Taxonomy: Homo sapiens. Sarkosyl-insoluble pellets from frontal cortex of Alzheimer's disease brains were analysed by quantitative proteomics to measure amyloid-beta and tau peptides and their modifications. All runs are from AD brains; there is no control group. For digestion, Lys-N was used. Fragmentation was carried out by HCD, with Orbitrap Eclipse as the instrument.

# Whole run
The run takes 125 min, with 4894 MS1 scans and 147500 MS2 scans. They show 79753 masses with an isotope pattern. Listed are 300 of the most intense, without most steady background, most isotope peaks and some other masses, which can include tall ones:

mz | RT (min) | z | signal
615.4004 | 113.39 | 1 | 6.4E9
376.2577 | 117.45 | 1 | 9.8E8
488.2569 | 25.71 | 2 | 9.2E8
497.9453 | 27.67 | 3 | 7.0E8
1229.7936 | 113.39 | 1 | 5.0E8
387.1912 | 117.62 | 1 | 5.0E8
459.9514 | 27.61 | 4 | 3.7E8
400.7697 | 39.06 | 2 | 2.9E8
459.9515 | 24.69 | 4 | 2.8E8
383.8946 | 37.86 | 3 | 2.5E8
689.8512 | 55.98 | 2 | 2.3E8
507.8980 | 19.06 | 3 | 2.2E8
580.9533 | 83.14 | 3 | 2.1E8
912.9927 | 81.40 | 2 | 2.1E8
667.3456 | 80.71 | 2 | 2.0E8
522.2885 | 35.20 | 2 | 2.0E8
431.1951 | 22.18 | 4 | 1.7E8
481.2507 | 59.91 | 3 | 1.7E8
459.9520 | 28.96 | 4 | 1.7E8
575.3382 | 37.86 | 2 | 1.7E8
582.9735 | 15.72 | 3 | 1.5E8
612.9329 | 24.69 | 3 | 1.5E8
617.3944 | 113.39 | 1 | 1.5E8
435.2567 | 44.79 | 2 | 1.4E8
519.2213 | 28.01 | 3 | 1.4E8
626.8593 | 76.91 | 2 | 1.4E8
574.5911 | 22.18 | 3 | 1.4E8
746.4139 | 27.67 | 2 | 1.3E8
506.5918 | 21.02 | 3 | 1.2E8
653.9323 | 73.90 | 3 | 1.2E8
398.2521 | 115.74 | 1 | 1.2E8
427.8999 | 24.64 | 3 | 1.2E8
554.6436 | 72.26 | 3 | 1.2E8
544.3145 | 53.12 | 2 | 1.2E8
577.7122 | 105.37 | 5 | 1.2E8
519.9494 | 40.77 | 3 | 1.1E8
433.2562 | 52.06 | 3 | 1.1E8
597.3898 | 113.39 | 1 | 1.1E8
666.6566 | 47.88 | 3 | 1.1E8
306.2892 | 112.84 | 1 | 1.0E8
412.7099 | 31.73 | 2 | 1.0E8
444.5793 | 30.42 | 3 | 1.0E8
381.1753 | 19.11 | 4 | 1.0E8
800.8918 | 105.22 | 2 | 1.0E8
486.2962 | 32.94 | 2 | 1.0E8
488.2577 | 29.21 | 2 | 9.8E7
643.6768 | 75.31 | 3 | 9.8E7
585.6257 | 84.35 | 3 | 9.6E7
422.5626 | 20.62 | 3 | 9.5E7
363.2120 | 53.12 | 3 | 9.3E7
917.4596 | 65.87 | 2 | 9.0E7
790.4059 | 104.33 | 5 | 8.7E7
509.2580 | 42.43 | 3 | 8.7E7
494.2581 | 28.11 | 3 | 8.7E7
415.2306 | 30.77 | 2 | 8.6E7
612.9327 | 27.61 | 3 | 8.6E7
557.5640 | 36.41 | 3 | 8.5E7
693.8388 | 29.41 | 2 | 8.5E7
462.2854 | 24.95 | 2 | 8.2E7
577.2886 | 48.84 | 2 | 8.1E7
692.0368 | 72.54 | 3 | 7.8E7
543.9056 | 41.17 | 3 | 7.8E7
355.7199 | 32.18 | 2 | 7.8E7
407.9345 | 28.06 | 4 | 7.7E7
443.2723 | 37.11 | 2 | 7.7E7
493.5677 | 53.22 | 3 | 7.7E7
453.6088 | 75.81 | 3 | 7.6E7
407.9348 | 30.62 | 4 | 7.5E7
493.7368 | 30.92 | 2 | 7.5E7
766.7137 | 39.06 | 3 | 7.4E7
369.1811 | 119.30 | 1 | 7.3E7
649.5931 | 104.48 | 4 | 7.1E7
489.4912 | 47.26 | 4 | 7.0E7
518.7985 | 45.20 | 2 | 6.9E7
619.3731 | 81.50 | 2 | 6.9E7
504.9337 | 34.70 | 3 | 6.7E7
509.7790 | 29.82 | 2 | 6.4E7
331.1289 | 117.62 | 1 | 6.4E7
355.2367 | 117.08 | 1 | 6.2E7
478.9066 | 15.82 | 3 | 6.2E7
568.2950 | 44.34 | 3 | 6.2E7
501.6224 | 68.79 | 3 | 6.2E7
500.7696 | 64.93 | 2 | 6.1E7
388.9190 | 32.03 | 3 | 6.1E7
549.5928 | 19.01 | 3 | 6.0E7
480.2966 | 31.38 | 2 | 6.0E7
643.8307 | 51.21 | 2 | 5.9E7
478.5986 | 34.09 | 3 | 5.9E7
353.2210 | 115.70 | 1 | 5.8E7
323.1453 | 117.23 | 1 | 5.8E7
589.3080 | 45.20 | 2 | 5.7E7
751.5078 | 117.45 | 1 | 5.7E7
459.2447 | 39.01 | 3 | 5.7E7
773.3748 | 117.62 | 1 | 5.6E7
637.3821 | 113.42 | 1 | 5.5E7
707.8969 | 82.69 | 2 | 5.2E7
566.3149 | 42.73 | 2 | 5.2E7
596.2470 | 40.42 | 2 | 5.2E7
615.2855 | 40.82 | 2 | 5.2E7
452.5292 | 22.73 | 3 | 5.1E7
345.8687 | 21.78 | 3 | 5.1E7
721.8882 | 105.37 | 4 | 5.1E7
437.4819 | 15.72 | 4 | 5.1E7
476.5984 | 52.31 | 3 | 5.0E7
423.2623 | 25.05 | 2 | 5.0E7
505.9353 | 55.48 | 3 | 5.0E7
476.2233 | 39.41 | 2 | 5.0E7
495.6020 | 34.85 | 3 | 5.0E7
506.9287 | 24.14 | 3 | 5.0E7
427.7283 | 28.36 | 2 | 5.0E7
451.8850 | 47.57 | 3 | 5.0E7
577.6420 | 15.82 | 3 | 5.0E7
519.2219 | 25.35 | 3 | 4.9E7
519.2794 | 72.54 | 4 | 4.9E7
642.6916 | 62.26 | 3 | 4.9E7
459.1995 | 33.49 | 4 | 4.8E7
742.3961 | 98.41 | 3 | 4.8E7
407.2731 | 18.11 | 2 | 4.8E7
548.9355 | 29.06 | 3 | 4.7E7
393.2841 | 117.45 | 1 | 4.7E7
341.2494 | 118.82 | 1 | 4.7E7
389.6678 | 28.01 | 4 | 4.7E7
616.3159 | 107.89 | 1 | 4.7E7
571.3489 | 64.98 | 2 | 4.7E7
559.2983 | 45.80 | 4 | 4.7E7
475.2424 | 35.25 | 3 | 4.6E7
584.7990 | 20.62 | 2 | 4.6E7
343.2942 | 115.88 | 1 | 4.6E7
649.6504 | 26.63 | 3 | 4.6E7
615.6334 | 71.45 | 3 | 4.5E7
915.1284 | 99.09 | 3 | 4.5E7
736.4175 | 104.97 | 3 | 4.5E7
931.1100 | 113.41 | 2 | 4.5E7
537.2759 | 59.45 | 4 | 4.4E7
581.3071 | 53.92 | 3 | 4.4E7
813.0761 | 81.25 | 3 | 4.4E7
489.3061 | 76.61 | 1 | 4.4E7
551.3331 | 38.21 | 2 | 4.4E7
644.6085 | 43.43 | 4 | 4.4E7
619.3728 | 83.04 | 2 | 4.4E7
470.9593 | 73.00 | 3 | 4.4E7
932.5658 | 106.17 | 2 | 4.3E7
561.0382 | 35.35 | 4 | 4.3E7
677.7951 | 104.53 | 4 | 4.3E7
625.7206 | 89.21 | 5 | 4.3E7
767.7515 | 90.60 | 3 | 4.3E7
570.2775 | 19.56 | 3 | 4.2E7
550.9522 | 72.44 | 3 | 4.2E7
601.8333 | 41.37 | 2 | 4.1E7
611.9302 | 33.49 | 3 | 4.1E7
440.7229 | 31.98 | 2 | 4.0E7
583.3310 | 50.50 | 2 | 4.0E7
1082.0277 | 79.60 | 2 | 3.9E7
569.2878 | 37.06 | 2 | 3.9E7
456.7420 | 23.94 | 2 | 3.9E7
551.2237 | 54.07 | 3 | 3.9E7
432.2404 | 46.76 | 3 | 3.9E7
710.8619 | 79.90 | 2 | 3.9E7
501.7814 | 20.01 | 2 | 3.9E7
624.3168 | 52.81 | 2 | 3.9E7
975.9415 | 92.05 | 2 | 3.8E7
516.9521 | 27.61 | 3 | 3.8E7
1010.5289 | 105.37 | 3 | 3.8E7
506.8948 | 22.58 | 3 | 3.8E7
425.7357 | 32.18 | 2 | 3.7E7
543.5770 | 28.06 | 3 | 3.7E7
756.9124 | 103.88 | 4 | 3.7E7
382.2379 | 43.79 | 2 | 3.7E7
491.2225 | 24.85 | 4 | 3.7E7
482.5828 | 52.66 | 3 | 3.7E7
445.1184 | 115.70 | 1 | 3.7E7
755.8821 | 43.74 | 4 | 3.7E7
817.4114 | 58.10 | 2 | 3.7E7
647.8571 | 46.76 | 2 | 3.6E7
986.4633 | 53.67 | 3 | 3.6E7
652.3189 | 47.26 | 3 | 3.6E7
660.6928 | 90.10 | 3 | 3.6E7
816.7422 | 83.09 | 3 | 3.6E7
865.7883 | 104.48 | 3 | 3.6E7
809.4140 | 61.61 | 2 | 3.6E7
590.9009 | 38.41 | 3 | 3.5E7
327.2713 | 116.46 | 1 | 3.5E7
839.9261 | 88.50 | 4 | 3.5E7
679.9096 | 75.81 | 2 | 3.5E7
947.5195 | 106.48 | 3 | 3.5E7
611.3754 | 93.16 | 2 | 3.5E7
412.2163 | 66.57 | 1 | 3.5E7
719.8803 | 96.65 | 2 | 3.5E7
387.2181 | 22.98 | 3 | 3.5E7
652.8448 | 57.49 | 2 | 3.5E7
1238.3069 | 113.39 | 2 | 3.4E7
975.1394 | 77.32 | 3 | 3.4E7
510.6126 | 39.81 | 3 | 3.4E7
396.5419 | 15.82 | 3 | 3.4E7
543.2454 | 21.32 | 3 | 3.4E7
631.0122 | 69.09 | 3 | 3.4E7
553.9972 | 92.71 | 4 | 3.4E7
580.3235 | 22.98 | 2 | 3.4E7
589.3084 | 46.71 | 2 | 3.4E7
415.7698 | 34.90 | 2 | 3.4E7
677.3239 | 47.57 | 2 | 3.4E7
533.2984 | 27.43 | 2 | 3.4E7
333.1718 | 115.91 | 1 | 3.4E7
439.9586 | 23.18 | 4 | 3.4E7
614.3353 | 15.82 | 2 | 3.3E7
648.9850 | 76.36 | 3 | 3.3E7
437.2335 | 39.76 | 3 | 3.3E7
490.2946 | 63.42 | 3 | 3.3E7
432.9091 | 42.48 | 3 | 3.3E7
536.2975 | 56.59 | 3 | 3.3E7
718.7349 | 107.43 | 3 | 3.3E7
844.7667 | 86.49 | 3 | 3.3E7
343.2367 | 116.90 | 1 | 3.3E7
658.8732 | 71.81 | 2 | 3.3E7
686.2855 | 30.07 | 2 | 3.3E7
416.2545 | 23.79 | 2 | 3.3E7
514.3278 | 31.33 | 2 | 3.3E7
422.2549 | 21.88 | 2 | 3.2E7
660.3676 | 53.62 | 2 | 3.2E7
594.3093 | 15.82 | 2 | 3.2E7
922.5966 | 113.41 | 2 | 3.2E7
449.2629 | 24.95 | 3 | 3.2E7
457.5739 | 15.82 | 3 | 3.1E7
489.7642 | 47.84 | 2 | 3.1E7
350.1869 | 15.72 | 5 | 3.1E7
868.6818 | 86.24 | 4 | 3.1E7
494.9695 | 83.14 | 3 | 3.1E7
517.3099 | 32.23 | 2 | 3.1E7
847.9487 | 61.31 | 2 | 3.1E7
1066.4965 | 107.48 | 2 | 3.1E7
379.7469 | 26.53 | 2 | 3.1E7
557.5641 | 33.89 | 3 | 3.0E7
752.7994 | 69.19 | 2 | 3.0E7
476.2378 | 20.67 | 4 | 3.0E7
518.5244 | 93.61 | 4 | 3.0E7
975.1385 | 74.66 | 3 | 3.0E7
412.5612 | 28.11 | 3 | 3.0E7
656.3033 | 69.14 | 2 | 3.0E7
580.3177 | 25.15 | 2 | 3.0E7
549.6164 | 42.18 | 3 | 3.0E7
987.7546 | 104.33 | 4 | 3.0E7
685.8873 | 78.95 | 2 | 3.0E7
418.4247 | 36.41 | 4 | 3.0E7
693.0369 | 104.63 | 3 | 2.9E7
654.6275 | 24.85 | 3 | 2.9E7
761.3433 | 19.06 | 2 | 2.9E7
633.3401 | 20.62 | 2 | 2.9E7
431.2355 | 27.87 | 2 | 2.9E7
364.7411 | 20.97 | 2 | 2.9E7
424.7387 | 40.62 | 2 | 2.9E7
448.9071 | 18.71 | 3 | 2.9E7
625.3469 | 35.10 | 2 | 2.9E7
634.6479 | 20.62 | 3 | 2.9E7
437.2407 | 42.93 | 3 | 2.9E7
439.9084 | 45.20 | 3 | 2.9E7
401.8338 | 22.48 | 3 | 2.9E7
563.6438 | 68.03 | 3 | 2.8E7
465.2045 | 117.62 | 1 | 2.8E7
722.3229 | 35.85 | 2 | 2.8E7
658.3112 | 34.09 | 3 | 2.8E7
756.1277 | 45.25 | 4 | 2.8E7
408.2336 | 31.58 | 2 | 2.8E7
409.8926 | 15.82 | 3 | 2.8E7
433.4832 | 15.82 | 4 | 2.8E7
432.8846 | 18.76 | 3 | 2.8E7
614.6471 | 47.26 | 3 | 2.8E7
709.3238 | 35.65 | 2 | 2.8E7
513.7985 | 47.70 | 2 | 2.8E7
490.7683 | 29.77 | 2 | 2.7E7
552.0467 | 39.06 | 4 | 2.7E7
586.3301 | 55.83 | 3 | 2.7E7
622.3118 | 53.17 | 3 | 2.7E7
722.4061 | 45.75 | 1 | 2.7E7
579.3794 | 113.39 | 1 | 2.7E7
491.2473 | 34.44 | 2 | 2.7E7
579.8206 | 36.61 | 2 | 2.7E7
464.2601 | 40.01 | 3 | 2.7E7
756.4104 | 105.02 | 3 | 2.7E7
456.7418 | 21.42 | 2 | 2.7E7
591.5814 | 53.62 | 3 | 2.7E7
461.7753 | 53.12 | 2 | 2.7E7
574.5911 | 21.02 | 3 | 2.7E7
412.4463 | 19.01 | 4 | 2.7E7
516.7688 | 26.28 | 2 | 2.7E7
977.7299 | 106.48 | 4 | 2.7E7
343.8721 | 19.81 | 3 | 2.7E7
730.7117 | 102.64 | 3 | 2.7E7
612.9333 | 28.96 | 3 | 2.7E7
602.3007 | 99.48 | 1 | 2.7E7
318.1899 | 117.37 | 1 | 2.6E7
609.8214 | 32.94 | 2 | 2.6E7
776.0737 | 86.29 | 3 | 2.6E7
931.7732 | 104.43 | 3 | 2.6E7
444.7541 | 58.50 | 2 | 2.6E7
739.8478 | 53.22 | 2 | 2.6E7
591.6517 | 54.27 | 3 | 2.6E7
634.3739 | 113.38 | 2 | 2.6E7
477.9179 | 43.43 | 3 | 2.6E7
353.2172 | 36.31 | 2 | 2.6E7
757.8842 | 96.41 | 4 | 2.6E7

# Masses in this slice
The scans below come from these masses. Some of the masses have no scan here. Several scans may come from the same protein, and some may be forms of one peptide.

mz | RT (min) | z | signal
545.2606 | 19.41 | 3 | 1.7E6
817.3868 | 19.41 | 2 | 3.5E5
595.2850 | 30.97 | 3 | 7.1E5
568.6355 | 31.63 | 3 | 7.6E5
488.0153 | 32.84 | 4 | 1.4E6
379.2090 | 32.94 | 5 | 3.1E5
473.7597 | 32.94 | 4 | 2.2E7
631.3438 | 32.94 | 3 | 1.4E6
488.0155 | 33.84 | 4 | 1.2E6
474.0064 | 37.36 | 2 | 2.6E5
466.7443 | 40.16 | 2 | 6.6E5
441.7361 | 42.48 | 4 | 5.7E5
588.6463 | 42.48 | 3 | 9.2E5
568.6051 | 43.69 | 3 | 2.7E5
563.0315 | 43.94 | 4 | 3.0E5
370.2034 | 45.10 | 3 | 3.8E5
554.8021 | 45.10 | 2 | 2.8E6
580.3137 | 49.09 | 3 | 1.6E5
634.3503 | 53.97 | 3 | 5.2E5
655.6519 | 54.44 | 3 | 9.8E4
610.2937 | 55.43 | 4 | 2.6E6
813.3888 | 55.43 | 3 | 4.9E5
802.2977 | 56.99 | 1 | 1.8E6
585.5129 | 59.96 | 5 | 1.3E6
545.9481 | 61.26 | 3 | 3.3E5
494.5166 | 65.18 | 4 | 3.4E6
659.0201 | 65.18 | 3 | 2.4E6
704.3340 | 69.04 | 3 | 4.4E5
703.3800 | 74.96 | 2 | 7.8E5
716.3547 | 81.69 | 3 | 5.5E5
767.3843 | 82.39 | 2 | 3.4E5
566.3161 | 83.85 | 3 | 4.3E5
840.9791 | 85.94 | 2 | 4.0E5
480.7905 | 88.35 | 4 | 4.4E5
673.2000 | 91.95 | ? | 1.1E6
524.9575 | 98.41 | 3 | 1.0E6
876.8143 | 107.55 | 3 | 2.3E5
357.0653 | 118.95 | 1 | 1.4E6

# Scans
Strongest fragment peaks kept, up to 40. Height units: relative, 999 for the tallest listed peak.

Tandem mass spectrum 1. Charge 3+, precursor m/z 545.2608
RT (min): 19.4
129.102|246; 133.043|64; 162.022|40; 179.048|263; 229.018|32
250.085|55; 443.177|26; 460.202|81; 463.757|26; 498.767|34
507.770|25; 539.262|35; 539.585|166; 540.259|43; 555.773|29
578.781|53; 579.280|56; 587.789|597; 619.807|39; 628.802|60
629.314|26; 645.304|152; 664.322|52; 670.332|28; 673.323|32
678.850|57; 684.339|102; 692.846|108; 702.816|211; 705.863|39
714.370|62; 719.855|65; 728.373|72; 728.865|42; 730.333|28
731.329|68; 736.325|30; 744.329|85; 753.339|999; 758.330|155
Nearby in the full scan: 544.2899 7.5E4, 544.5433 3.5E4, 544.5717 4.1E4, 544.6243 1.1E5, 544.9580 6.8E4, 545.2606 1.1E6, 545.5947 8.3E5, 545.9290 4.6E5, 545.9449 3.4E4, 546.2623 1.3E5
Peak assignments: 179.05 = y1 +C(cam), 250.09 = y2 +A, 587.79 = y9++, 645.30 = y10++ +D, 702.82 = y11++ +D, 753.34 = y12++ +T, 460.20 = b4, 692.85 = b11++, 728.37 = b12++ +A, 578.78 = y9-H2O++, 579.28 = y9-NH3++, 744.33 = y12-H2O++, 443.18 = b4-NH3, 684.34 = b11-NH3++, 719.86 = b12-NH3++, 539.26 = prec-H2O+++, 539.59 = prec-NH3+++, 133.04 = Imm-C(cam)
Rank 1: KTDDQRNRLQEAC(cam) (prob. 99%)
Protein: cAMP-dependent protein kinase type II-beta regulatory subunit (PRKAR2B, P31323)

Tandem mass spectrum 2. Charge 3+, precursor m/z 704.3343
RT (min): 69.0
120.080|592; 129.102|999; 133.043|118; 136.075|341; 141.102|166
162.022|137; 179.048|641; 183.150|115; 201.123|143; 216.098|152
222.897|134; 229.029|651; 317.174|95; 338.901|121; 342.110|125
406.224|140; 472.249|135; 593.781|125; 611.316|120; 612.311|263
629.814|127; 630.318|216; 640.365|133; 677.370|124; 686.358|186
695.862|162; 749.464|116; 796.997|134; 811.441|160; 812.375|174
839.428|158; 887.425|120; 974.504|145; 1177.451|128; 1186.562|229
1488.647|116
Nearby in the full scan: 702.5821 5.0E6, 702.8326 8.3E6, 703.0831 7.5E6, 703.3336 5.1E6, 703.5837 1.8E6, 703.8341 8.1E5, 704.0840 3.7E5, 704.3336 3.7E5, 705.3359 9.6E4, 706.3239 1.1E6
Peak assignments: 179.05 = y1 +C(cam), 342.11 = y2 +Y, 811.44 = b7, 406.22 = b7++, 593.78 = b10++ +MED, 120.08 = Imm-F, 133.04 = Imm-C(cam), 136.08 = Imm-Y
Rank 1: KIVHAFDMEDLGDKAVYC(cam) (prob. 90%)
Protein: CDGSH iron-sulfur domain-containing protein 1 (CISD1, Q9NZ45)

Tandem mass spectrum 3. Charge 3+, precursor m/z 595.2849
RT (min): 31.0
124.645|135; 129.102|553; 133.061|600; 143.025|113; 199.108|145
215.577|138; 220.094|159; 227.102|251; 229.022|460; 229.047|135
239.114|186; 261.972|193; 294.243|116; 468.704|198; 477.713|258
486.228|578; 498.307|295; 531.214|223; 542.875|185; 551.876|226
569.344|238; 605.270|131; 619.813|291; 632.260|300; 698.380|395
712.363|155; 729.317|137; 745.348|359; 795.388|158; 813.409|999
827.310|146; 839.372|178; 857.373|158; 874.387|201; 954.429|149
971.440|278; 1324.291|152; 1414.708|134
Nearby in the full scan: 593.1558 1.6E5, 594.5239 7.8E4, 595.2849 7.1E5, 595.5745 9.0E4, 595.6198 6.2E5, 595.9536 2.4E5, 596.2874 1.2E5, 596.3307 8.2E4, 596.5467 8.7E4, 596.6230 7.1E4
Peak assignments: 133.06 = y1 +N, 220.09 = y2 +S, 531.21 = y5 +HSS, 632.26 = y6 +T, 745.35 = y7 +L, 874.39 = y8 +E, 971.44 = y9 +P, 486.23 = y9++, 498.31 = b4, 569.34 = b5 +A, 698.38 = b6 +E, 813.41 = b7 +D, 857.37 = y8-NH3, 954.43 = y9-NH3, 477.71 = y9-NH3++, 795.39 = b7-H2O, 199.11 = internal PE-CO, 227.10 = internal PE, 239.11 = internal TH
Rank 1: KQQIAEDPELTHSSSN (prob. 99%)
Protein: Ras-related protein Rab-23 (RAB23, Q9ULC3)

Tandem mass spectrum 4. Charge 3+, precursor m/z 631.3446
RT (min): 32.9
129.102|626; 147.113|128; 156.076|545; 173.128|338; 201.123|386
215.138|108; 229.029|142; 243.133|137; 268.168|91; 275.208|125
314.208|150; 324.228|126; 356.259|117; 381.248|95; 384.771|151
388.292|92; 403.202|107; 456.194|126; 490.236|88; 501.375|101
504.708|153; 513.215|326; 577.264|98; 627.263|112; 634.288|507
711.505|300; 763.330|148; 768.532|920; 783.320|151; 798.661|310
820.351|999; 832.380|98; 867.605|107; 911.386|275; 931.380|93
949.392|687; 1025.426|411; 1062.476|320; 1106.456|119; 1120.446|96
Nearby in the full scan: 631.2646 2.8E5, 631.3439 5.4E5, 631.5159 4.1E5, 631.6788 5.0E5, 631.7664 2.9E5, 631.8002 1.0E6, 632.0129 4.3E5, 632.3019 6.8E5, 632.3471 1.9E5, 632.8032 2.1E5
Peak assignments: 147.11 = y1 +K, 275.21 = y2 +K, 388.29 = y3 +I, 501.38 = y4 +I, 711.51 = y6 +PL, 356.26 = y6++, 768.53 = y7 +G, 384.77 = y7++, 867.61 = y8 +V, 911.39 = b8, 456.19 = b8++, 1025.43 = b9 +N, 513.22 = b9++, 129.10 = y1-H2O, 504.71 = b9-NH3++, 324.23 = internal PLI, 381.25 = internal GPLI
Rank 1: KHNEETGDNVGPLIIKK (prob. 99%)
Protein: CDGSH iron-sulfur domain-containing protein 1 (CISD1, Q9NZ45)

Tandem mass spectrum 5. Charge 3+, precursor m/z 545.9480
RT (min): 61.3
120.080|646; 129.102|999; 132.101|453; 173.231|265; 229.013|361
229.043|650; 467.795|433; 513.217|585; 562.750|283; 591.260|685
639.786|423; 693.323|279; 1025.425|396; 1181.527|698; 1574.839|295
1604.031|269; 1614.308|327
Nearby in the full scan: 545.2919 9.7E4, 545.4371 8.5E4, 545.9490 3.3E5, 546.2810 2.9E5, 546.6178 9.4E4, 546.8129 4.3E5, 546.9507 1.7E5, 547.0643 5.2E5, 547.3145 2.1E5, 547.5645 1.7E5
Relative to scan 4, this peptide measures about 256.19 Da lighter. The peaks in common include scan 4's b9 and b9++. Shifted by that mass: that scan's y3 to 132.10 (y1 here).
Peak assignments: 132.10 = y1 +I, 1025.43 = b9, 513.22 = b9++, 562.75 = b10++ +V, 591.26 = b11++ +G, 639.79 = b12++ +P
Rank 1: KHNEETGDNVGPLII (prob. 90%)
Protein: CDGSH iron-sulfur domain-containing protein 1 (CISD1, Q9NZ45)

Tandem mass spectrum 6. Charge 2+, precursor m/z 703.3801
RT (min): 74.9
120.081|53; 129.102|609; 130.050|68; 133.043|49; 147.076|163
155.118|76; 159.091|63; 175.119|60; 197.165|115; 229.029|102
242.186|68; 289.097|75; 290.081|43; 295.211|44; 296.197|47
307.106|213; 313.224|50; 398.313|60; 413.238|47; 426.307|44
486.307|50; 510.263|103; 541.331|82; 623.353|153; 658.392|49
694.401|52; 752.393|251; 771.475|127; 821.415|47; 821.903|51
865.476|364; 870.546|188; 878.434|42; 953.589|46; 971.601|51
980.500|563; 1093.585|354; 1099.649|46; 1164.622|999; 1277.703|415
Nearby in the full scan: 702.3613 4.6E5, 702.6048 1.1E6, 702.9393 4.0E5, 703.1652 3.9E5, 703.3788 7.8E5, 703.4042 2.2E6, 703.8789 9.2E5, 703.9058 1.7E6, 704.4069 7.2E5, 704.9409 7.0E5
Peak assignments: 147.08 = y1 +Q, 307.11 = y2 +C(cam), 486.31 = b4, 658.39 = b6 +TA, 771.48 = b7 +L, 870.55 = b8 +V, 971.60 = b9 +T, 1099.65 = b10 +Q, 130.05 = y1-NH3, 289.10 = y2-H2O, 290.08 = y2-NH3, 953.59 = b9-H2O, 120.08 = Imm-F, 133.04 = Imm-C(cam)
Rank 1: KPLFTALVTQC(cam)Q (prob. 99%)
Protein: NAD(P)H-hydrate epimerase (NAXE, Q8NCW5)
Further peaks fit a co-eluting peptide: KLALDIEIATYR [z=2] - 175.12 = y1, 242.19 = b2, 313.22 = b3, 426.31 = b4, 510.26 = y4, 541.33 = b5, 623.35 = y5, 752.39 = y6, 865.48 = y7, 980.50 = y8, 1093.59 = y9, 1164.62 = y10, 1277.70 = y11

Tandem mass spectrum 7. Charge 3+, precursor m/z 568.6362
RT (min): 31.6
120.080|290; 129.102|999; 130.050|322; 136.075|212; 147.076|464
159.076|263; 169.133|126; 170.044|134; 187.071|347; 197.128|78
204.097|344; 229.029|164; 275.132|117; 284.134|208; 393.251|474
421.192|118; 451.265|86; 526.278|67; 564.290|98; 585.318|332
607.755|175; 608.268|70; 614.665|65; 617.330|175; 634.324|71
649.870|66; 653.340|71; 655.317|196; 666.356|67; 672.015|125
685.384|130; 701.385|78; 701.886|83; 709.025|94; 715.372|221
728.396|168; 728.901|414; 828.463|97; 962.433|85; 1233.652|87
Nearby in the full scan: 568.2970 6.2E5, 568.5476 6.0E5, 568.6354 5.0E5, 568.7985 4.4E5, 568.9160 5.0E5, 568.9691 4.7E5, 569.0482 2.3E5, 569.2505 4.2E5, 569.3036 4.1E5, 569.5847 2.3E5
Peak assignments: 147.08 = y1 +Q, 204.10 = y2 +G, 275.13 = y3 +A, 1233.65 = b11, 617.33 = b11++, 130.05 = y1-NH3, 187.07 = y2-NH3, 120.08 = Imm-F
Rank 1: KIESEKGKDAFPVAGQ (prob. 90%)
Protein: UV excision repair protein RAD23 homolog B (RAD23B, P54727)

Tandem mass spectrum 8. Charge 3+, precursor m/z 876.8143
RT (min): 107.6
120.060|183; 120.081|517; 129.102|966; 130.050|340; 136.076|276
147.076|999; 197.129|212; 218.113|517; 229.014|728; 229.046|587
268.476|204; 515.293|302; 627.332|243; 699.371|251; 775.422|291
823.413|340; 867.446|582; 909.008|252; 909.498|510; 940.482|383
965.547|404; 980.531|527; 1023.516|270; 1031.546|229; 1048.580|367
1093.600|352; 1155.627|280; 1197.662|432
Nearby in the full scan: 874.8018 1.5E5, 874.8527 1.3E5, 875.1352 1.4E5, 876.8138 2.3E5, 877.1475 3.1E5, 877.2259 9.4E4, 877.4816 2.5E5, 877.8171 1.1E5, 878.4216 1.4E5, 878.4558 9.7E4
Peak assignments: 147.08 = y1 +Q, 218.11 = y2 +A, 515.29 = y5 +PVT, 699.37 = y7 +PS, 867.45 = b8, 980.53 = b9 +L, 1093.60 = b10 +L, 909.01 = b16++, 965.55 = b17++ +L, 1155.63 = b21++, 130.05 = y1-NH3, 775.42 = b14-NH3++, 1048.58 = b19-H2O++, 1197.66 = b22-NH3++, 197.13 = internal PV
Rank 1: RWLPAGDALLQMITIHLPSPVTAQ (prob. 90%)
Protein: Elongation factor 2 (EEF2, P13639)

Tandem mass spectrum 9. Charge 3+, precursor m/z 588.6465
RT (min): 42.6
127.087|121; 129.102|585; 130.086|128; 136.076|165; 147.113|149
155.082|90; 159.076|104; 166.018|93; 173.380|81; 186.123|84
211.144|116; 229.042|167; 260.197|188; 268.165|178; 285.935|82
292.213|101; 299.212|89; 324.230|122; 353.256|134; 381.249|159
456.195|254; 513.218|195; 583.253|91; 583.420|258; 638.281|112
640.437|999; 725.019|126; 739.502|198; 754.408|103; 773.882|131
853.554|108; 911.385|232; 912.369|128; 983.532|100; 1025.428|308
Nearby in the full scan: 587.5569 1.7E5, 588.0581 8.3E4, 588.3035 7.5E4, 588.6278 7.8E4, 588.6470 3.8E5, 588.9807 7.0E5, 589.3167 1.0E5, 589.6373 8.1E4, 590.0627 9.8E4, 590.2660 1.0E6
Compared with scan 4, this peptide measures about 128.09 Da lighter. Shared peaks include that scan's b8, b8++, b9, b9++ and y1. Shifted by that mass, divided by the ion's charge: scan 4's y3 to 260.20 (y2 here), y6 to 583.42 (y5 here), y6++ to 292.21 (y5++ here), y7 to 640.44 (y6 here), y8 to 739.50 (y7 here).
Peak assignments: 147.11 = y1 +K, 260.20 = y2 +I, 583.42 = y5 +PLI, 292.21 = y5++, 640.44 = y6 +G, 739.50 = y7 +V, 853.55 = y8 +N, 638.28 = b5, 911.39 = b8 +TGD, 456.20 = b8++, 1025.43 = b9 +N, 513.22 = b9++, 129.10 = y1-H2O, 130.09 = y1-NH3, 127.09 = internal GP-CO, 155.08 = internal GP, 159.08 = internal TG, 211.14 = internal PL, 268.17 = internal GPL, 324.23 = internal PLI, 381.25 = internal GPLI
Rank 1: KHNEETGDNVGPLIIK (prob. 90%)
Protein: CDGSH iron-sulfur domain-containing protein 1 (CISD1, Q9NZ45)

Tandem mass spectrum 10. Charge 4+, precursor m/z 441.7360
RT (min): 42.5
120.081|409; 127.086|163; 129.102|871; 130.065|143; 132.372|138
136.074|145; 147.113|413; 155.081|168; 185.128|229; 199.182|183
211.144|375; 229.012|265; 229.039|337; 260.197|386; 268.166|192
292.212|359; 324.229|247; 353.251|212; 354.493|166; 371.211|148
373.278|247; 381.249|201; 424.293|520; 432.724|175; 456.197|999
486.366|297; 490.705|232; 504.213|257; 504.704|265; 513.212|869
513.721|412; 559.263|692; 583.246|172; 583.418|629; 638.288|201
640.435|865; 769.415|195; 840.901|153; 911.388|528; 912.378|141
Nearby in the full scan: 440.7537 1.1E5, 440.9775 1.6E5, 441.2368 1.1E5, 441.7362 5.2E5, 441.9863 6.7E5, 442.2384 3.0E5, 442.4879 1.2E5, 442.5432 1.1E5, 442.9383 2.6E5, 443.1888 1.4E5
The same neutral mass as scan 9, in a different charge state and at about the same time. Recurring here: scan 9's b8, b8++, b9++, y1, y2, y5, y5++ and y6.
Peak assignments: 147.11 = y1 +K, 260.20 = y2 +I, 373.28 = y3 +I, 486.37 = y4 +L, 583.42 = y5 +P, 292.21 = y5++, 640.44 = y6 +G, 638.29 = b5, 911.39 = b8 +TGD, 456.20 = b8++, 513.21 = b9++ +N, 129.10 = y1-H2O, 504.21 = b9-H2O++, 504.70 = b9-NH3++, 127.09 = internal GP-CO, 155.08 = internal GP, 211.14 = internal PL, 268.17 = internal GPL, 324.23 = internal PLI, 381.25 = internal GPLI
Rank 1: KHNEETGDNVGPLIIK (prob. 99%)
Protein: CDGSH iron-sulfur domain-containing protein 1 (CISD1, Q9NZ45)

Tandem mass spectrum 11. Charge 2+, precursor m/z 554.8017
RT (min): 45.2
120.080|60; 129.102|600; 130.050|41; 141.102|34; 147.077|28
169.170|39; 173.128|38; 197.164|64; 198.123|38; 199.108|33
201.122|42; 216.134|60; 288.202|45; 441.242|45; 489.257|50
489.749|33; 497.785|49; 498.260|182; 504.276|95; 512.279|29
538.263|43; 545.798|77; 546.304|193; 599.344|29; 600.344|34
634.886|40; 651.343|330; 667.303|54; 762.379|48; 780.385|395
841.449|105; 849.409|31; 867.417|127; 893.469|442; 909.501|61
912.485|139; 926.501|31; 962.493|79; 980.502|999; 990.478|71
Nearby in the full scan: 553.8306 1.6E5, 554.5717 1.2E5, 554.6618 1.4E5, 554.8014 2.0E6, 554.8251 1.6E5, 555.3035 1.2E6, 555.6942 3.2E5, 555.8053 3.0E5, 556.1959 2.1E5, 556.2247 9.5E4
Peak assignments: 288.20 = y2 +RL, 504.28 = y4 +SE, 651.34 = y5 +F, 780.39 = y6 +E, 893.47 = y7 +L, 980.50 = y8 +S, 216.13 = b2 +KS, 489.26 = b8++, 762.38 = y6-H2O, 962.49 = y8-H2O, 198.12 = b2-H2O, 199.11 = b2-NH3, 545.80 = prec-H2O++, 173.13 = internal SL-CO, 201.12 = internal SL, 120.08 = Imm-F
Rank 1: KSLEFSERL (prob. 99%)
Protein: cAMP-dependent protein kinase type II-beta regulatory subunit (PRKAR2B, P31323)

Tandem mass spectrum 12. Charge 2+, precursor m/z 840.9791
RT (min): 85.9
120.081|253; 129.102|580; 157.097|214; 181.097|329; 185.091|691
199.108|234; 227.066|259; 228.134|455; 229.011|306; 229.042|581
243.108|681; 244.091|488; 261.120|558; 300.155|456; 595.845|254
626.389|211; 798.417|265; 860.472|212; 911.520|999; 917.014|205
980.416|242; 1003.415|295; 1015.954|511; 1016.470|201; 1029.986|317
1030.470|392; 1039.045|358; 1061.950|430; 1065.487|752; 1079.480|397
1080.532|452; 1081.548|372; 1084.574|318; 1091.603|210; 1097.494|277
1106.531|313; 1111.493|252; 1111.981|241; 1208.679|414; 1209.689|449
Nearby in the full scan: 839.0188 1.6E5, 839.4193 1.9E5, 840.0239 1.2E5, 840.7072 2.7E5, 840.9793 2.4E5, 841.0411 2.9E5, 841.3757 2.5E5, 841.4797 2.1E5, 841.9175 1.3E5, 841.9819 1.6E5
Peak assignments: 261.12 = y2 +QN, 626.39 = b6, 911.52 = b9 +GDI, 1208.68 = b12 +PTV, 243.11 = y2-H2O, 244.09 = y2-NH3, 1091.60 = b11-H2O, 595.85 = b12-H2O++, 300.16 = internal VAE, 1209.69 = b12 M+1
Rank 1: KVVAEVGDIPTVLVQN (prob. 90%)
Protein: Ras-related protein Rab-23 (RAB23, Q9ULC3)

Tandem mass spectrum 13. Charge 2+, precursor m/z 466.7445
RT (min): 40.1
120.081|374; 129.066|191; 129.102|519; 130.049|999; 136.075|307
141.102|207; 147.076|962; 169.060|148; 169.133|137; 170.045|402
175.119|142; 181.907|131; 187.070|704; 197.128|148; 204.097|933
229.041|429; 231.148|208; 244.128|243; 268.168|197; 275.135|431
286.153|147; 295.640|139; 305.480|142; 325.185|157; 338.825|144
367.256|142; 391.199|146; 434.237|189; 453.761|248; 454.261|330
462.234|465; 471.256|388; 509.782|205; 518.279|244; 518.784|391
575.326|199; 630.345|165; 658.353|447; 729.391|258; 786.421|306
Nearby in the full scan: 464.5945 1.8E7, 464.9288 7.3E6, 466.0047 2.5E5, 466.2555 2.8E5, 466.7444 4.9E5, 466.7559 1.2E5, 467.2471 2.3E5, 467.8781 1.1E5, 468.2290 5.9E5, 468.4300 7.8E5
Relative to scan 7, the neutral mass is about 771.41 Da lighter. Shared peaks include scan 7's y1, y2 and y3. Shifted by that mass: scan 7's b11 to 462.23 (b4 here).
Peak assignments: 147.08 = y1 +Q, 204.10 = y2 +G, 275.14 = y3 +A, 471.26 = y5 +PV, 244.13 = b2 +KD, 462.23 = b4 +AF, 658.35 = b6 +PV, 729.39 = b7 +A, 786.42 = b8 +G, 129.07 = y1-H2O, 130.05 = y1-NH3, 187.07 = y2-NH3, 434.24 = a4, 169.13 = internal PV-CO, 197.13 = internal PV, 325.19 = internal PVAG, 120.08 = Imm-F
Rank 1: KDAFPVAGQ (prob. 99%)
Protein: UV excision repair protein RAD23 homolog B (RAD23B, P54727)

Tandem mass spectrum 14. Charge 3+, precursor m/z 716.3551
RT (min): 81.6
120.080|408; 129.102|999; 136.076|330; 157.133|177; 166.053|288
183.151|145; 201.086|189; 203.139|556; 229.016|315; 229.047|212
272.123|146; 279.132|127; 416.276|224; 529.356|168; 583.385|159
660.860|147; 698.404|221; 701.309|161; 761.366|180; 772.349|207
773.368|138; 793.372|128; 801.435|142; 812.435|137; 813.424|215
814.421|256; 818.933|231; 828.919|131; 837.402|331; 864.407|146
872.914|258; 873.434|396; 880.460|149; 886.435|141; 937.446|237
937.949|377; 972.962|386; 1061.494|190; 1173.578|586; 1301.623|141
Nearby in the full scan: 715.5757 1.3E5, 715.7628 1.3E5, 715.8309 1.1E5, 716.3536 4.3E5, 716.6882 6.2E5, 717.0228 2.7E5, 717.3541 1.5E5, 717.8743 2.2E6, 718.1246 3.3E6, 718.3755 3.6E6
Peak assignments: 203.14 = y2 +LA, 583.39 = b5, 698.40 = b6 +D, 813.42 = b7 +D, 1173.58 = b10 +SC(cam)I, 837.40 = b14++, 872.91 = b15++ +A, 937.45 = b16++ +E, 972.96 = b17++ +A, 864.41 = b15-NH3++, 272.12 = internal AEA, 937.95 = b16++ M+1
Rank 1: KIDLLDDSC(cam)IKNEEAEALA (prob. 90%)
Protein: Ras-related protein Rab-23 (RAB23, Q9ULC3)

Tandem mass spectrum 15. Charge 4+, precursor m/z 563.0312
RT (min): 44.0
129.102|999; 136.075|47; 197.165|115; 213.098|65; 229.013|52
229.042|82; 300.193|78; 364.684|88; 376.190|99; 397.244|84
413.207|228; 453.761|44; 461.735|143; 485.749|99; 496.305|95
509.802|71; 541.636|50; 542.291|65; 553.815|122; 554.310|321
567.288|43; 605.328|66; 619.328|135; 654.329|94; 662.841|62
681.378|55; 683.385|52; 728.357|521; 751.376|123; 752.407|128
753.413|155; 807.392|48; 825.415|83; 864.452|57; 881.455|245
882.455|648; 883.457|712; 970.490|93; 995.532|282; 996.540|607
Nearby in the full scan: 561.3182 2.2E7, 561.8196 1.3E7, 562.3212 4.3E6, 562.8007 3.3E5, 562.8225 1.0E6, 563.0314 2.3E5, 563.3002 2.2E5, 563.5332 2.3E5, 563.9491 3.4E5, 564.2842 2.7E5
Peak assignments: 213.10 = y2 +HG, 567.29 = y6, 654.33 = y7 +S, 751.38 = y8 +P, 376.19 = y8++, 970.49 = b9, 485.75 = b9++, 619.33 = b12++ +PGL, 662.84 = b13++ +S
Rank 1: KQGGRC(cam)SPVPGLSSSPSGSPLHG (prob. 90%)
Protein: BCAS3 microtubule associated cell migration factor (BCAS3, Q9H6U6)

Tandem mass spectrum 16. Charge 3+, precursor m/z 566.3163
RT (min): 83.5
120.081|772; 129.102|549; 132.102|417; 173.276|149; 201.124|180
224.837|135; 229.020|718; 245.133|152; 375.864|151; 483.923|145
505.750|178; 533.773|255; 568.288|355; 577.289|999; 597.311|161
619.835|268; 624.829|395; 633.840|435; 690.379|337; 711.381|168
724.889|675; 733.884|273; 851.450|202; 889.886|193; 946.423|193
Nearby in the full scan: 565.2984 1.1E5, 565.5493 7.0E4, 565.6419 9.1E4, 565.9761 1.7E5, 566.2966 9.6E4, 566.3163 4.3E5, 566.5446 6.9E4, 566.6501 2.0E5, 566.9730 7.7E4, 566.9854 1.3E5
Peak assignments: 132.10 = y1 +L, 533.77 = b9++, 577.29 = b10++ +S, 633.84 = b11++ +I, 690.38 = b12++ +L, 733.88 = b13++ +S, 568.29 = b10-H2O++, 624.83 = b11-H2O++, 724.89 = b13-H2O++, 201.12 = internal SI, 120.08 = Imm-F
Rank 1: KGDVREPFHSILSVL (prob. 90%)
Protein: NAD(P)H-hydrate epimerase (NAXE, Q8NCW5)

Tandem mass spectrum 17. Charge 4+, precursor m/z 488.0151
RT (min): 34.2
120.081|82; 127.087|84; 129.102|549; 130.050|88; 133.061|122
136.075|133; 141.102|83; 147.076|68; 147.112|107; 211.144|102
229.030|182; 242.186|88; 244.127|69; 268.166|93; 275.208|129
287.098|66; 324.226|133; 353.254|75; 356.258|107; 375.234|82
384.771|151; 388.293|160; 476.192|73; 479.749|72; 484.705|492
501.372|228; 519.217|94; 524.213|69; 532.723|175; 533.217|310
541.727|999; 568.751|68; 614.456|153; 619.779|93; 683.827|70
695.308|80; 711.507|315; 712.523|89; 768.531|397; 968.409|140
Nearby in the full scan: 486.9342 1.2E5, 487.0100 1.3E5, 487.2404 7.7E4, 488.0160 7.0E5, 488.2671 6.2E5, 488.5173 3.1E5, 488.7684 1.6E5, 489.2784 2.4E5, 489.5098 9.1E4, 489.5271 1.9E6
Peak assignments: 147.11 = y1 +K, 275.21 = y2 +K, 388.29 = y3 +I, 501.37 = y4 +I, 614.46 = y5 +L, 711.51 = y6 +P, 356.26 = y6++, 768.53 = y7 +G, 384.77 = y7++, 695.31 = b5, 968.41 = b8 +TGD, 484.71 = b8++, 541.73 = b9++ +N, 619.78 = b11++ +VG, 129.10 = y1-H2O, 476.19 = b8-NH3++, 532.72 = b9-H2O++, 533.22 = b9-NH3++, 211.14 = internal PL, 242.19 = internal IK, 268.17 = internal GPL, 287.10 = internal GDN, 324.23 = internal PLI
Rank 1: (cam)-KHNEETGDNVGPLIIKK (prob. 25%); or KH(cam)NEETGDNVGPLIIKK (prob. 25%); or KHNE(cam)ETGDNVGPLIIKK (prob. 10%); or KHNEE(cam)TGDNVGPLIIKK (prob. 10%)
Too few site-determining ions to place the modification firmly.
Protein: CDGSH iron-sulfur domain-containing protein 1 (CISD1, Q9NZ45), if the peptide is right

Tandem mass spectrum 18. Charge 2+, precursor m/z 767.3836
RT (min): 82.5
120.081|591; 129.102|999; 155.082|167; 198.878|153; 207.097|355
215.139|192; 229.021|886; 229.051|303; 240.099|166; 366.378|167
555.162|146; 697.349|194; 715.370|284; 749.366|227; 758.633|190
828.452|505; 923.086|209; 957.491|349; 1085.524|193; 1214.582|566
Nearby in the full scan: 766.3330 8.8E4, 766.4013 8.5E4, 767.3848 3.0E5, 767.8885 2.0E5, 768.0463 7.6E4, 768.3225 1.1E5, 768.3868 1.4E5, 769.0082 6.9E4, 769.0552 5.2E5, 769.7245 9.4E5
Peak assignments: 207.10 = y2 +TS, 715.37 = b7, 828.45 = b8 +I, 957.49 = b9 +E, 1214.58 = b11 +QE, 697.35 = b7-H2O
Rank 1: KSAGLEEIEQELTS (prob. 90%)
Protein: BCAS3 microtubule associated cell migration factor (BCAS3, Q9H6U6)

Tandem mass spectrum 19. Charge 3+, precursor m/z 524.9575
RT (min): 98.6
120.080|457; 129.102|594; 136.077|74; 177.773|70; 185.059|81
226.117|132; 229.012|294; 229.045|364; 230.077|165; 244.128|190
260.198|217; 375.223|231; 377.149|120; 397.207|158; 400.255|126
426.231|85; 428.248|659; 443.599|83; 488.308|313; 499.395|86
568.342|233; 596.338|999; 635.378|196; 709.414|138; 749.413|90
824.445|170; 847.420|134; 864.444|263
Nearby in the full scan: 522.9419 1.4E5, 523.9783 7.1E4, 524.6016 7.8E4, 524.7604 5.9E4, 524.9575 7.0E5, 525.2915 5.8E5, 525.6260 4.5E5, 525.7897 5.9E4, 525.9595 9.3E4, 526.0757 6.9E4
Peak assignments: 260.20 = y2 +KL, 375.22 = y3 +D, 488.31 = y4 +L, 635.38 = y5 +F, 749.41 = y6 +N, 864.44 = y7 +D, 428.25 = b4, 596.34 = b6 +PA, 709.41 = b7 +L, 824.45 = b8 +D, 847.42 = y7-NH3, 400.26 = a4, 568.34 = a6, 230.08 = internal DN, 244.13 = internal DK, 397.21 = internal EGIP, 120.08 = Imm-F
Rank 1: KEGIPALDNFLDKL (prob. 99%)
Protein: Elongation factor 2 (EEF2, P13639)

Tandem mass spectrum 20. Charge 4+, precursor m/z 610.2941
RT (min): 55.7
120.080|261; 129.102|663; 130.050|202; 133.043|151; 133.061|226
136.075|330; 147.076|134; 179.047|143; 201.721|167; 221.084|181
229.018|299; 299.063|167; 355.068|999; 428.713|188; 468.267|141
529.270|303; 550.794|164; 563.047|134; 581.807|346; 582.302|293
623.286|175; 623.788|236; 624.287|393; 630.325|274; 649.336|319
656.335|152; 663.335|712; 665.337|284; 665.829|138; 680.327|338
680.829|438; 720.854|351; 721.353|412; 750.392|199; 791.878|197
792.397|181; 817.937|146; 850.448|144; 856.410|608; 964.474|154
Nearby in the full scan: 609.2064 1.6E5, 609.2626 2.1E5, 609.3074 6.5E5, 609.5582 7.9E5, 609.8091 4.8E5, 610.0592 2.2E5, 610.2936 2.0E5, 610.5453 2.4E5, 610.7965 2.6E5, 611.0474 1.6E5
Peak assignments: 529.27 = y4, 630.33 = y5 +T, 856.41 = y7 +PE, 428.71 = y7++, 581.81 = b10++, 663.34 = b11++ +Y, 791.88 = b13++ +PC(cam), 120.08 = Imm-F, 133.04 = Imm-C(cam), 136.08 = Imm-Y
Rank 1: KIC(cam)EGFRASLYPC(cam)PETPQER (prob. 90%)
Protein: V-type proton ATPase 116 kDa subunit a 1 (ATP6V0A1, Q93050)

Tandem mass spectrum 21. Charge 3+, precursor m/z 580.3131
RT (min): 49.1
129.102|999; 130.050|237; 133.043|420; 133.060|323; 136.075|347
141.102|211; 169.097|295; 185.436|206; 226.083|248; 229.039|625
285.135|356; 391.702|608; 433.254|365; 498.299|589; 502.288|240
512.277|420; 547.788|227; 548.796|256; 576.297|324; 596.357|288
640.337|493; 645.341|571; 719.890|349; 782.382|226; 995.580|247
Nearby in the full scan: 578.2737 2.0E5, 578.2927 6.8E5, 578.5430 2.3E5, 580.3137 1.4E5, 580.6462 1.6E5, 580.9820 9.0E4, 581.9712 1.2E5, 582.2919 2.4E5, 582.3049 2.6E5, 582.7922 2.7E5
Peak assignments: 133.06 = y1 +N, 995.58 = b9, 498.30 = b9++, 596.36 = b11++ +PV, 719.89 = b13++ +SC(cam), 133.04 = Imm-C(cam)
Rank 1: KALELRGVQPVSC(cam)PAN (prob. 90%)
Protein: Laminin subunit alpha-2 (LAMA2, P24043)

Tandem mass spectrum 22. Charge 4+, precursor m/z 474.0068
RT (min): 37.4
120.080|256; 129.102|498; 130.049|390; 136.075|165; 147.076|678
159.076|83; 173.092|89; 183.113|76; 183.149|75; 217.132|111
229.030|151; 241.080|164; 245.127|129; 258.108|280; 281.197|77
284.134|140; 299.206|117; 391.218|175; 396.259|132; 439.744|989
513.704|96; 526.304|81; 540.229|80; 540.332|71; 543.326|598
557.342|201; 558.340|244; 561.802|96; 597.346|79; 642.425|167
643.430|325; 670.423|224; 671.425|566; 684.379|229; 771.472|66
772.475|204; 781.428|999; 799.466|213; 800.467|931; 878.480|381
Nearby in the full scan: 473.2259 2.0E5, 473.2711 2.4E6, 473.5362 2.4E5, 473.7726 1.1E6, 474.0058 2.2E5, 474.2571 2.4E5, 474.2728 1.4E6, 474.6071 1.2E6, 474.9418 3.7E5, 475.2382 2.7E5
Peak assignments: no ion series assigned
Rank 1: unassigned

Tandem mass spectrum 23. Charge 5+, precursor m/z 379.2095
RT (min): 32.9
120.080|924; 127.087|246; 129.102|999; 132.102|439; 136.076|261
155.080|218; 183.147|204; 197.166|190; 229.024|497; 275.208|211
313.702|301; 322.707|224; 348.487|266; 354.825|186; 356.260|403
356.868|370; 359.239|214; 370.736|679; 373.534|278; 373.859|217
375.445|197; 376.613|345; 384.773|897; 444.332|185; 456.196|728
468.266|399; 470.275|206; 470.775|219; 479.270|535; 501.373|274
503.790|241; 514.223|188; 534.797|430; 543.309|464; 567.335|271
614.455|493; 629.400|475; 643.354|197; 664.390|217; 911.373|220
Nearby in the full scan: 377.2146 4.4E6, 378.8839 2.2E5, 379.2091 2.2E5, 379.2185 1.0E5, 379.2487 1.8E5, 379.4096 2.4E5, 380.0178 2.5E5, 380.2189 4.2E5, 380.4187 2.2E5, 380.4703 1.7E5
Same neutral mass as scan 4, at another charge and at about the same time. Recurring here: scan 4's b8, b8++, y2, y4, y6++ and y7++.
Peak assignments: 275.21 = y2 +KK, 501.37 = y4 +II, 614.46 = y5 +L, 356.26 = y6++ +P, 384.77 = y7++ +G, 911.37 = b8, 456.20 = b8++, 129.10 = y1-H2O
Rank 1: KHNEETGDNVGPLIIKK (prob. 90%)
Protein: CDGSH iron-sulfur domain-containing protein 1 (CISD1, Q9NZ45)

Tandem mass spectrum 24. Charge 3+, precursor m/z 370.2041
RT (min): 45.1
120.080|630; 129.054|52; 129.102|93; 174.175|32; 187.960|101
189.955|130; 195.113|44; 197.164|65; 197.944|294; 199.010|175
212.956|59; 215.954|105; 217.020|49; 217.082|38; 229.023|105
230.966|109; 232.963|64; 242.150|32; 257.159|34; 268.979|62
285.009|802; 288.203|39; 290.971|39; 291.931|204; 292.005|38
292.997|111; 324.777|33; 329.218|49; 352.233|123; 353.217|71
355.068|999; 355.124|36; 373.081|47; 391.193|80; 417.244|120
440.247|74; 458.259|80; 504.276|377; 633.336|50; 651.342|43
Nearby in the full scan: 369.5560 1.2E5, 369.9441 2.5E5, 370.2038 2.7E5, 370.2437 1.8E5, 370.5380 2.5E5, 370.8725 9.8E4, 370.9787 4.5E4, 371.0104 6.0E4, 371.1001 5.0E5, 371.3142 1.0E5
The same neutral mass as scan 11, at another charge and at about the same time. Shared peaks include scan 11's y2, y4 and y5.
Peak assignments: 288.20 = y2 +RL, 417.24 = y3 +E, 504.28 = y4 +S, 651.34 = y5 +F, 329.22 = b3 +KSL, 458.26 = b4 +E, 633.34 = y5-H2O, 440.25 = b4-H2O, 120.08 = Imm-F
Rank 1: KSLEFSERL (prob. 99%)
Protein: cAMP-dependent protein kinase type II-beta regulatory subunit (PRKAR2B, P31323)

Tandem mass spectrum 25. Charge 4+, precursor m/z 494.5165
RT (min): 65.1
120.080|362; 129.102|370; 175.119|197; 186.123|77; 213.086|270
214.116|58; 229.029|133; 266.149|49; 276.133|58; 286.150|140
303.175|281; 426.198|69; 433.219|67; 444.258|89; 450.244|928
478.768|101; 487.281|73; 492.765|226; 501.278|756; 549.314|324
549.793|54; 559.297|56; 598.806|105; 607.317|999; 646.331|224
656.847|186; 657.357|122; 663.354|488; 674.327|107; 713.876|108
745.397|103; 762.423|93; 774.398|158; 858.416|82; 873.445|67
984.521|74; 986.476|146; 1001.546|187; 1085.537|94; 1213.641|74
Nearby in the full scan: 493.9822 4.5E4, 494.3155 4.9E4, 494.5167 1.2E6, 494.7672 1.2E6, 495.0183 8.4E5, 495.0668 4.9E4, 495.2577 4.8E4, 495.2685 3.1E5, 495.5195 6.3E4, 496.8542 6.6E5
Peak assignments: 175.12 = y1 +R, 303.18 = y2 +Q, 450.24 = y3 +F, 549.31 = y4 +V, 663.35 = y5 +N, 762.42 = y6 +V, 444.26 = b7++, 1001.55 = b8 +N, 501.28 = b8++, 1213.64 = b10 +PD, 607.32 = b10++, 656.85 = b11++ +V, 713.88 = b12++ +N, 286.15 = y2-NH3, 433.22 = y3-NH3, 646.33 = y5-NH3, 745.40 = y6-NH3, 984.52 = b8-NH3, 492.77 = b8-NH3++, 598.81 = b10-NH3++, 186.12 = internal VN-CO, 213.09 = internal PD, 214.12 = internal VN, 276.13 = internal QF, 426.20 = internal NPDV, 120.08 = Imm-F
Rank 1: KVQFRDLNPDVNVFQR (prob. 99%)
Protein: V-type proton ATPase 116 kDa subunit a 1 (ATP6V0A1, Q93050)

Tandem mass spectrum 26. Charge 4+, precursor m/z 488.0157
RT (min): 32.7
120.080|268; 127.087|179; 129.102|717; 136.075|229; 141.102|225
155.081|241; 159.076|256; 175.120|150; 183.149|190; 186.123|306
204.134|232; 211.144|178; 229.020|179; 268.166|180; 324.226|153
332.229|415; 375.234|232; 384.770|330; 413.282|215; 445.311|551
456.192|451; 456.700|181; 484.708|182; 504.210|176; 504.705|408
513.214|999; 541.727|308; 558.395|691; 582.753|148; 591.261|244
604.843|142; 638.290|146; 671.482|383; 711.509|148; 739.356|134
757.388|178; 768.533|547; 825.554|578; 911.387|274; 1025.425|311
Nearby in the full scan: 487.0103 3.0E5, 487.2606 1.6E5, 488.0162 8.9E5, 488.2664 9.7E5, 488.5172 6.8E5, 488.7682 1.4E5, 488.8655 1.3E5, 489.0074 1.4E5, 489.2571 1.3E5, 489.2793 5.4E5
Against scan 4, this peptide measures about 57.02 Da heavier. The peaks in common include scan 4's b8, b8++, b9 and b9++. Shifted by that mass: scan 4's y1 to 204.13, y2 to 332.23, y3 to 445.31, y4 to 558.40, y6 to 768.53.
Peak assignments: 204.13 = y1 +K(cam), 332.23 = y2 +K, 445.31 = y3 +I, 558.40 = y4 +I, 671.48 = y5 +L, 768.53 = y6 +P, 384.77 = y6++, 825.55 = y7 +G, 413.28 = y7++, 638.29 = b5, 911.39 = b8 +TGD, 456.19 = b8++, 1025.43 = b9 +N, 513.21 = b9++, 591.26 = b11++ +VG, 186.12 = y1-H2O, 504.21 = b9-H2O++, 504.71 = b9-NH3++, 582.75 = b11-NH3++, 127.09 = internal GP-CO, 155.08 = internal GP, 159.08 = internal TG, 183.15 = internal PL-CO, 211.14 = internal PL, 268.17 = internal GPL, 324.23 = internal PLI
Rank 1: KHNEETGDNVGPLIIKK(cam) (prob. 75%)
Protein: CDGSH iron-sulfur domain-containing protein 1 (CISD1, Q9NZ45), if the peptide is right

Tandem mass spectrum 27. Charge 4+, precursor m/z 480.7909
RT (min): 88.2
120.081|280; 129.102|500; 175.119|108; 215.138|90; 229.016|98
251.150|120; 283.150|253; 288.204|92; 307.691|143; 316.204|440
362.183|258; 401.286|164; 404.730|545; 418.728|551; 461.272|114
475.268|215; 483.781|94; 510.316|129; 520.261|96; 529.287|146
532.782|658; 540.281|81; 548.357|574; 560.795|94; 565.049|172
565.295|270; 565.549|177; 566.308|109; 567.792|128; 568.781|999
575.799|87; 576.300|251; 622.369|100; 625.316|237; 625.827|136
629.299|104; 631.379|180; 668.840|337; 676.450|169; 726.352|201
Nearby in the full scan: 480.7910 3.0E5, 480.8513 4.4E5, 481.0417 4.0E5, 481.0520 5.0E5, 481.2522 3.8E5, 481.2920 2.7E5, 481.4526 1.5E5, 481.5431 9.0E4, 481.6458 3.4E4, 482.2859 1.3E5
Peak assignments: 175.12 = y1 +R, 288.20 = y2 +L, 401.29 = y3 +I, 548.36 = y4 +F, 676.45 = y5 +K, 510.32 = y8++ +TEL, 631.38 = y10++ +EL, 566.31 = b9++, 622.37 = y10-H2O++, 529.29 = b4-NH3, 120.08 = Imm-F
Rank 1: KRNFLELTELKFILR (prob. 99%)
Protein: V-type proton ATPase 116 kDa subunit a 1 (ATP6V0A1, Q93050)

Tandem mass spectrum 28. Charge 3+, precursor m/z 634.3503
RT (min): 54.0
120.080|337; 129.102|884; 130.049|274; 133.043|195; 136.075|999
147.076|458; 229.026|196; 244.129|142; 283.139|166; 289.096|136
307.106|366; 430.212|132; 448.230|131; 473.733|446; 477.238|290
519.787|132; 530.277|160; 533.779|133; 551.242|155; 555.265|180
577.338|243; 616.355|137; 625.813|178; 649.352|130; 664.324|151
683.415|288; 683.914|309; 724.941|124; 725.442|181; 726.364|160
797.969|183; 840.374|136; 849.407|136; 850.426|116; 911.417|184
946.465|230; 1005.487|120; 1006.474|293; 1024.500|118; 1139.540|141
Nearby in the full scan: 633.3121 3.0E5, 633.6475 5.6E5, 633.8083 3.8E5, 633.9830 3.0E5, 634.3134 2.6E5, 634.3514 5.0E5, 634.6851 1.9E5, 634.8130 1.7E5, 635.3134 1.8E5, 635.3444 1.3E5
Peak assignments: 147.08 = y1 +Q, 307.11 = y2 +C(cam), 577.34 = b10++, 683.42 = b12++ +LV, 797.97 = b14++ +TQ, 130.05 = y1-NH3, 289.10 = y2-H2O, 724.94 = b13-H2O++, 725.44 = b13-NH3++, 120.08 = Imm-F, 133.04 = Imm-C(cam), 683.91 = b12++ M+1
Rank 1: KRPNKPLFTALVTQC(cam)Q (prob. 90%)
Protein: NAD(P)H-hydrate epimerase (NAXE, Q8NCW5)

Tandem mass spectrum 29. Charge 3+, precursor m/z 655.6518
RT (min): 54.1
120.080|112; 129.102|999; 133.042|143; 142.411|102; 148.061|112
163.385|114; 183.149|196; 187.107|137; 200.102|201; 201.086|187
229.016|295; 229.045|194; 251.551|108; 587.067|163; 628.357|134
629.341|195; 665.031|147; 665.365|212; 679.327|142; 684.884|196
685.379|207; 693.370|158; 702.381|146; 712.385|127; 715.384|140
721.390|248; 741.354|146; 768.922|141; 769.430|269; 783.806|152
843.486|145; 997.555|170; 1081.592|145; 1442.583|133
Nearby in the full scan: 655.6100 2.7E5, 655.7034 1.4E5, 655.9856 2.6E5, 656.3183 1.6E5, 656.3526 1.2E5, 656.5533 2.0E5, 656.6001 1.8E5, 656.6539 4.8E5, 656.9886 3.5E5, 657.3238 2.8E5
Peak assignments: no ion series assigned
Rank 1: no reliable match

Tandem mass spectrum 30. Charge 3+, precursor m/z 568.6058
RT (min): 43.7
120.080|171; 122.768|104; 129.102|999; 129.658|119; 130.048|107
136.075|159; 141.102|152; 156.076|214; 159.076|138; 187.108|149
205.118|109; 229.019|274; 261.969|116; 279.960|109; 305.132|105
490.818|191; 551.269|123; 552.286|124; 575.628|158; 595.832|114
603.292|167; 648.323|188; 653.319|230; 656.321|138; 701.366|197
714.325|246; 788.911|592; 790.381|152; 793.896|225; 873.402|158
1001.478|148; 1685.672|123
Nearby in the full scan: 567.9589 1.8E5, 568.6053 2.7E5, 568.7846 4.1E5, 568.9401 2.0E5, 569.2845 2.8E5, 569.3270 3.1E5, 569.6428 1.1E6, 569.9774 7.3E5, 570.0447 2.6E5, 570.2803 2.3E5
Peak assignments: 156.08 = y1 +H, 714.33 = y5, 790.38 = b7, 653.32 = b11++, 873.40 = b8-H2O
Rank 1: KASC(cam)TLETVWEDKH (prob. 90%)
Protein: Isoform 2 of Elongation factor 1-delta (EEF1D, P29692-2)

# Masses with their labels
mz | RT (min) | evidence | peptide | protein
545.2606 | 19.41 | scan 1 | KTDDQRNRLQEAC(cam) | PRKAR2B
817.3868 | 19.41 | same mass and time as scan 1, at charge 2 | KTDDQRNRLQEAC(cam) | PRKAR2B
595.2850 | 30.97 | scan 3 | KQQIAEDPELTHSSSN | RAB23
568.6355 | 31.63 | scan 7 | KIESEKGKDAFPVAGQ | RAD23B
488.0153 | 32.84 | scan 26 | KHNEETGDNVGPLIIKK(cam) (uncertain) | CISD1, if the peptide is right
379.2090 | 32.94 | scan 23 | KHNEETGDNVGPLIIKK | CISD1
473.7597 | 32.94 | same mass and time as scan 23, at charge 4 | KHNEETGDNVGPLIIKK | CISD1
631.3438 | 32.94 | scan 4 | KHNEETGDNVGPLIIKK | CISD1
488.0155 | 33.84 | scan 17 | (cam)-KHNEETGDNVGPLIIKK (only a guess) | CISD1, if the peptide is right
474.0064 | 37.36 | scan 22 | unknown | -
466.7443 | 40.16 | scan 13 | KDAFPVAGQ | RAD23B
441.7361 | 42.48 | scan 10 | KHNEETGDNVGPLIIK | CISD1
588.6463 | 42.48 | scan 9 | KHNEETGDNVGPLIIK | CISD1
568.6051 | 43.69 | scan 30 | KASC(cam)TLETVWEDKH | EEF1D
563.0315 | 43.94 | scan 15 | KQGGRC(cam)SPVPGLSSSPSGSPLHG | BCAS3
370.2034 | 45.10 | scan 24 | KSLEFSERL | PRKAR2B
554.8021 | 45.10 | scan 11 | KSLEFSERL | PRKAR2B
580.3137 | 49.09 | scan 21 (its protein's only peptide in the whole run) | KALELRGVQPVSC(cam)PAN | LAMA2 (rests on one peptide)
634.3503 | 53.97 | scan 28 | KRPNKPLFTALVTQC(cam)Q | NAXE
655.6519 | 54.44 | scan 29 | unknown | -
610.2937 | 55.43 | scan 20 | KIC(cam)EGFRASLYPC(cam)PETPQER | ATP6V0A1
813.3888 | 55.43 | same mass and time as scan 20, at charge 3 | KIC(cam)EGFRASLYPC(cam)PETPQER | ATP6V0A1
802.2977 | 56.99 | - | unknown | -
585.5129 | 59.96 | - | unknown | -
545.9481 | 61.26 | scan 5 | KHNEETGDNVGPLII | CISD1
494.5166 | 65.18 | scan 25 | KVQFRDLNPDVNVFQR | ATP6V0A1
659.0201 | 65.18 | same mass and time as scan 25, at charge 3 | KVQFRDLNPDVNVFQR | ATP6V0A1
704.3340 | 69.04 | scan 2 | KIVHAFDMEDLGDKAVYC(cam) | CISD1
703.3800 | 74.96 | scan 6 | KPLFTALVTQC(cam)Q | NAXE
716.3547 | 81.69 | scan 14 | KIDLLDDSC(cam)IKNEEAEALA | RAB23
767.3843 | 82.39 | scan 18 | KSAGLEEIEQELTS | BCAS3
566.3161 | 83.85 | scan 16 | KGDVREPFHSILSVL | NAXE
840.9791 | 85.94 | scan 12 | KVVAEVGDIPTVLVQN | RAB23
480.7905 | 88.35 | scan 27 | KRNFLELTELKFILR | ATP6V0A1
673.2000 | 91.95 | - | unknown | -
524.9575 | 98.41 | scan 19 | KEGIPALDNFLDKL | EEF2
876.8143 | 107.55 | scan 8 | RWLPAGDALLQMITIHLPSPVTAQ | EEF2
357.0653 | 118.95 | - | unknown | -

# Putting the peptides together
- Scans 1, 11 and 24: 2 peptides of cAMP-dependent protein kinase type II-beta regulatory subunit (PRKAR2B, P31323). These scans cover residues 137-149 and 278-286 of its 418 residues.
- Scans 2, 4, 5, 9, 10 and 23: 4 peptides of CDGSH iron-sulfur domain-containing protein 1 (CISD1, Q9NZ45). These scans cover residues 55-72 and 89-105 of its 108 residues. Scans 17 and 26 may belong here too.
- Scans 3, 12 and 14: 3 peptides of Ras-related protein Rab-23 (RAB23, Q9ULC3). These scans cover residues 106-140 and 174-189 of its 237 residues.
- Scans 6, 16 and 28: 3 peptides of NAD(P)H-hydrate epimerase (NAXE, Q8NCW5). These scans cover residues 144-159 and 193-207 of its 288 residues.
- Scans 7 and 13: 2 peptides of UV excision repair protein RAD23 homolog B (RAD23B, P54727). These scans cover residues 29-44 of its 409 residues.
- Scans 8 and 19: 2 peptides of Elongation factor 2 (EEF2, P13639). These scans cover residues 342-365 and 845-858 of its 858 residues.
- Scans 15 and 18: 2 peptides of BCAS3 microtubule associated cell migration factor (BCAS3, Q9H6U6). These scans cover residues 460-496 of its 928 residues.
- Scans 20, 25 and 27: 3 peptides of V-type proton ATPase 116 kDa subunit a 1 (ATP6V0A1, Q93050). These scans cover residues 34-49, 119-133 and 235-254 of its 837 residues.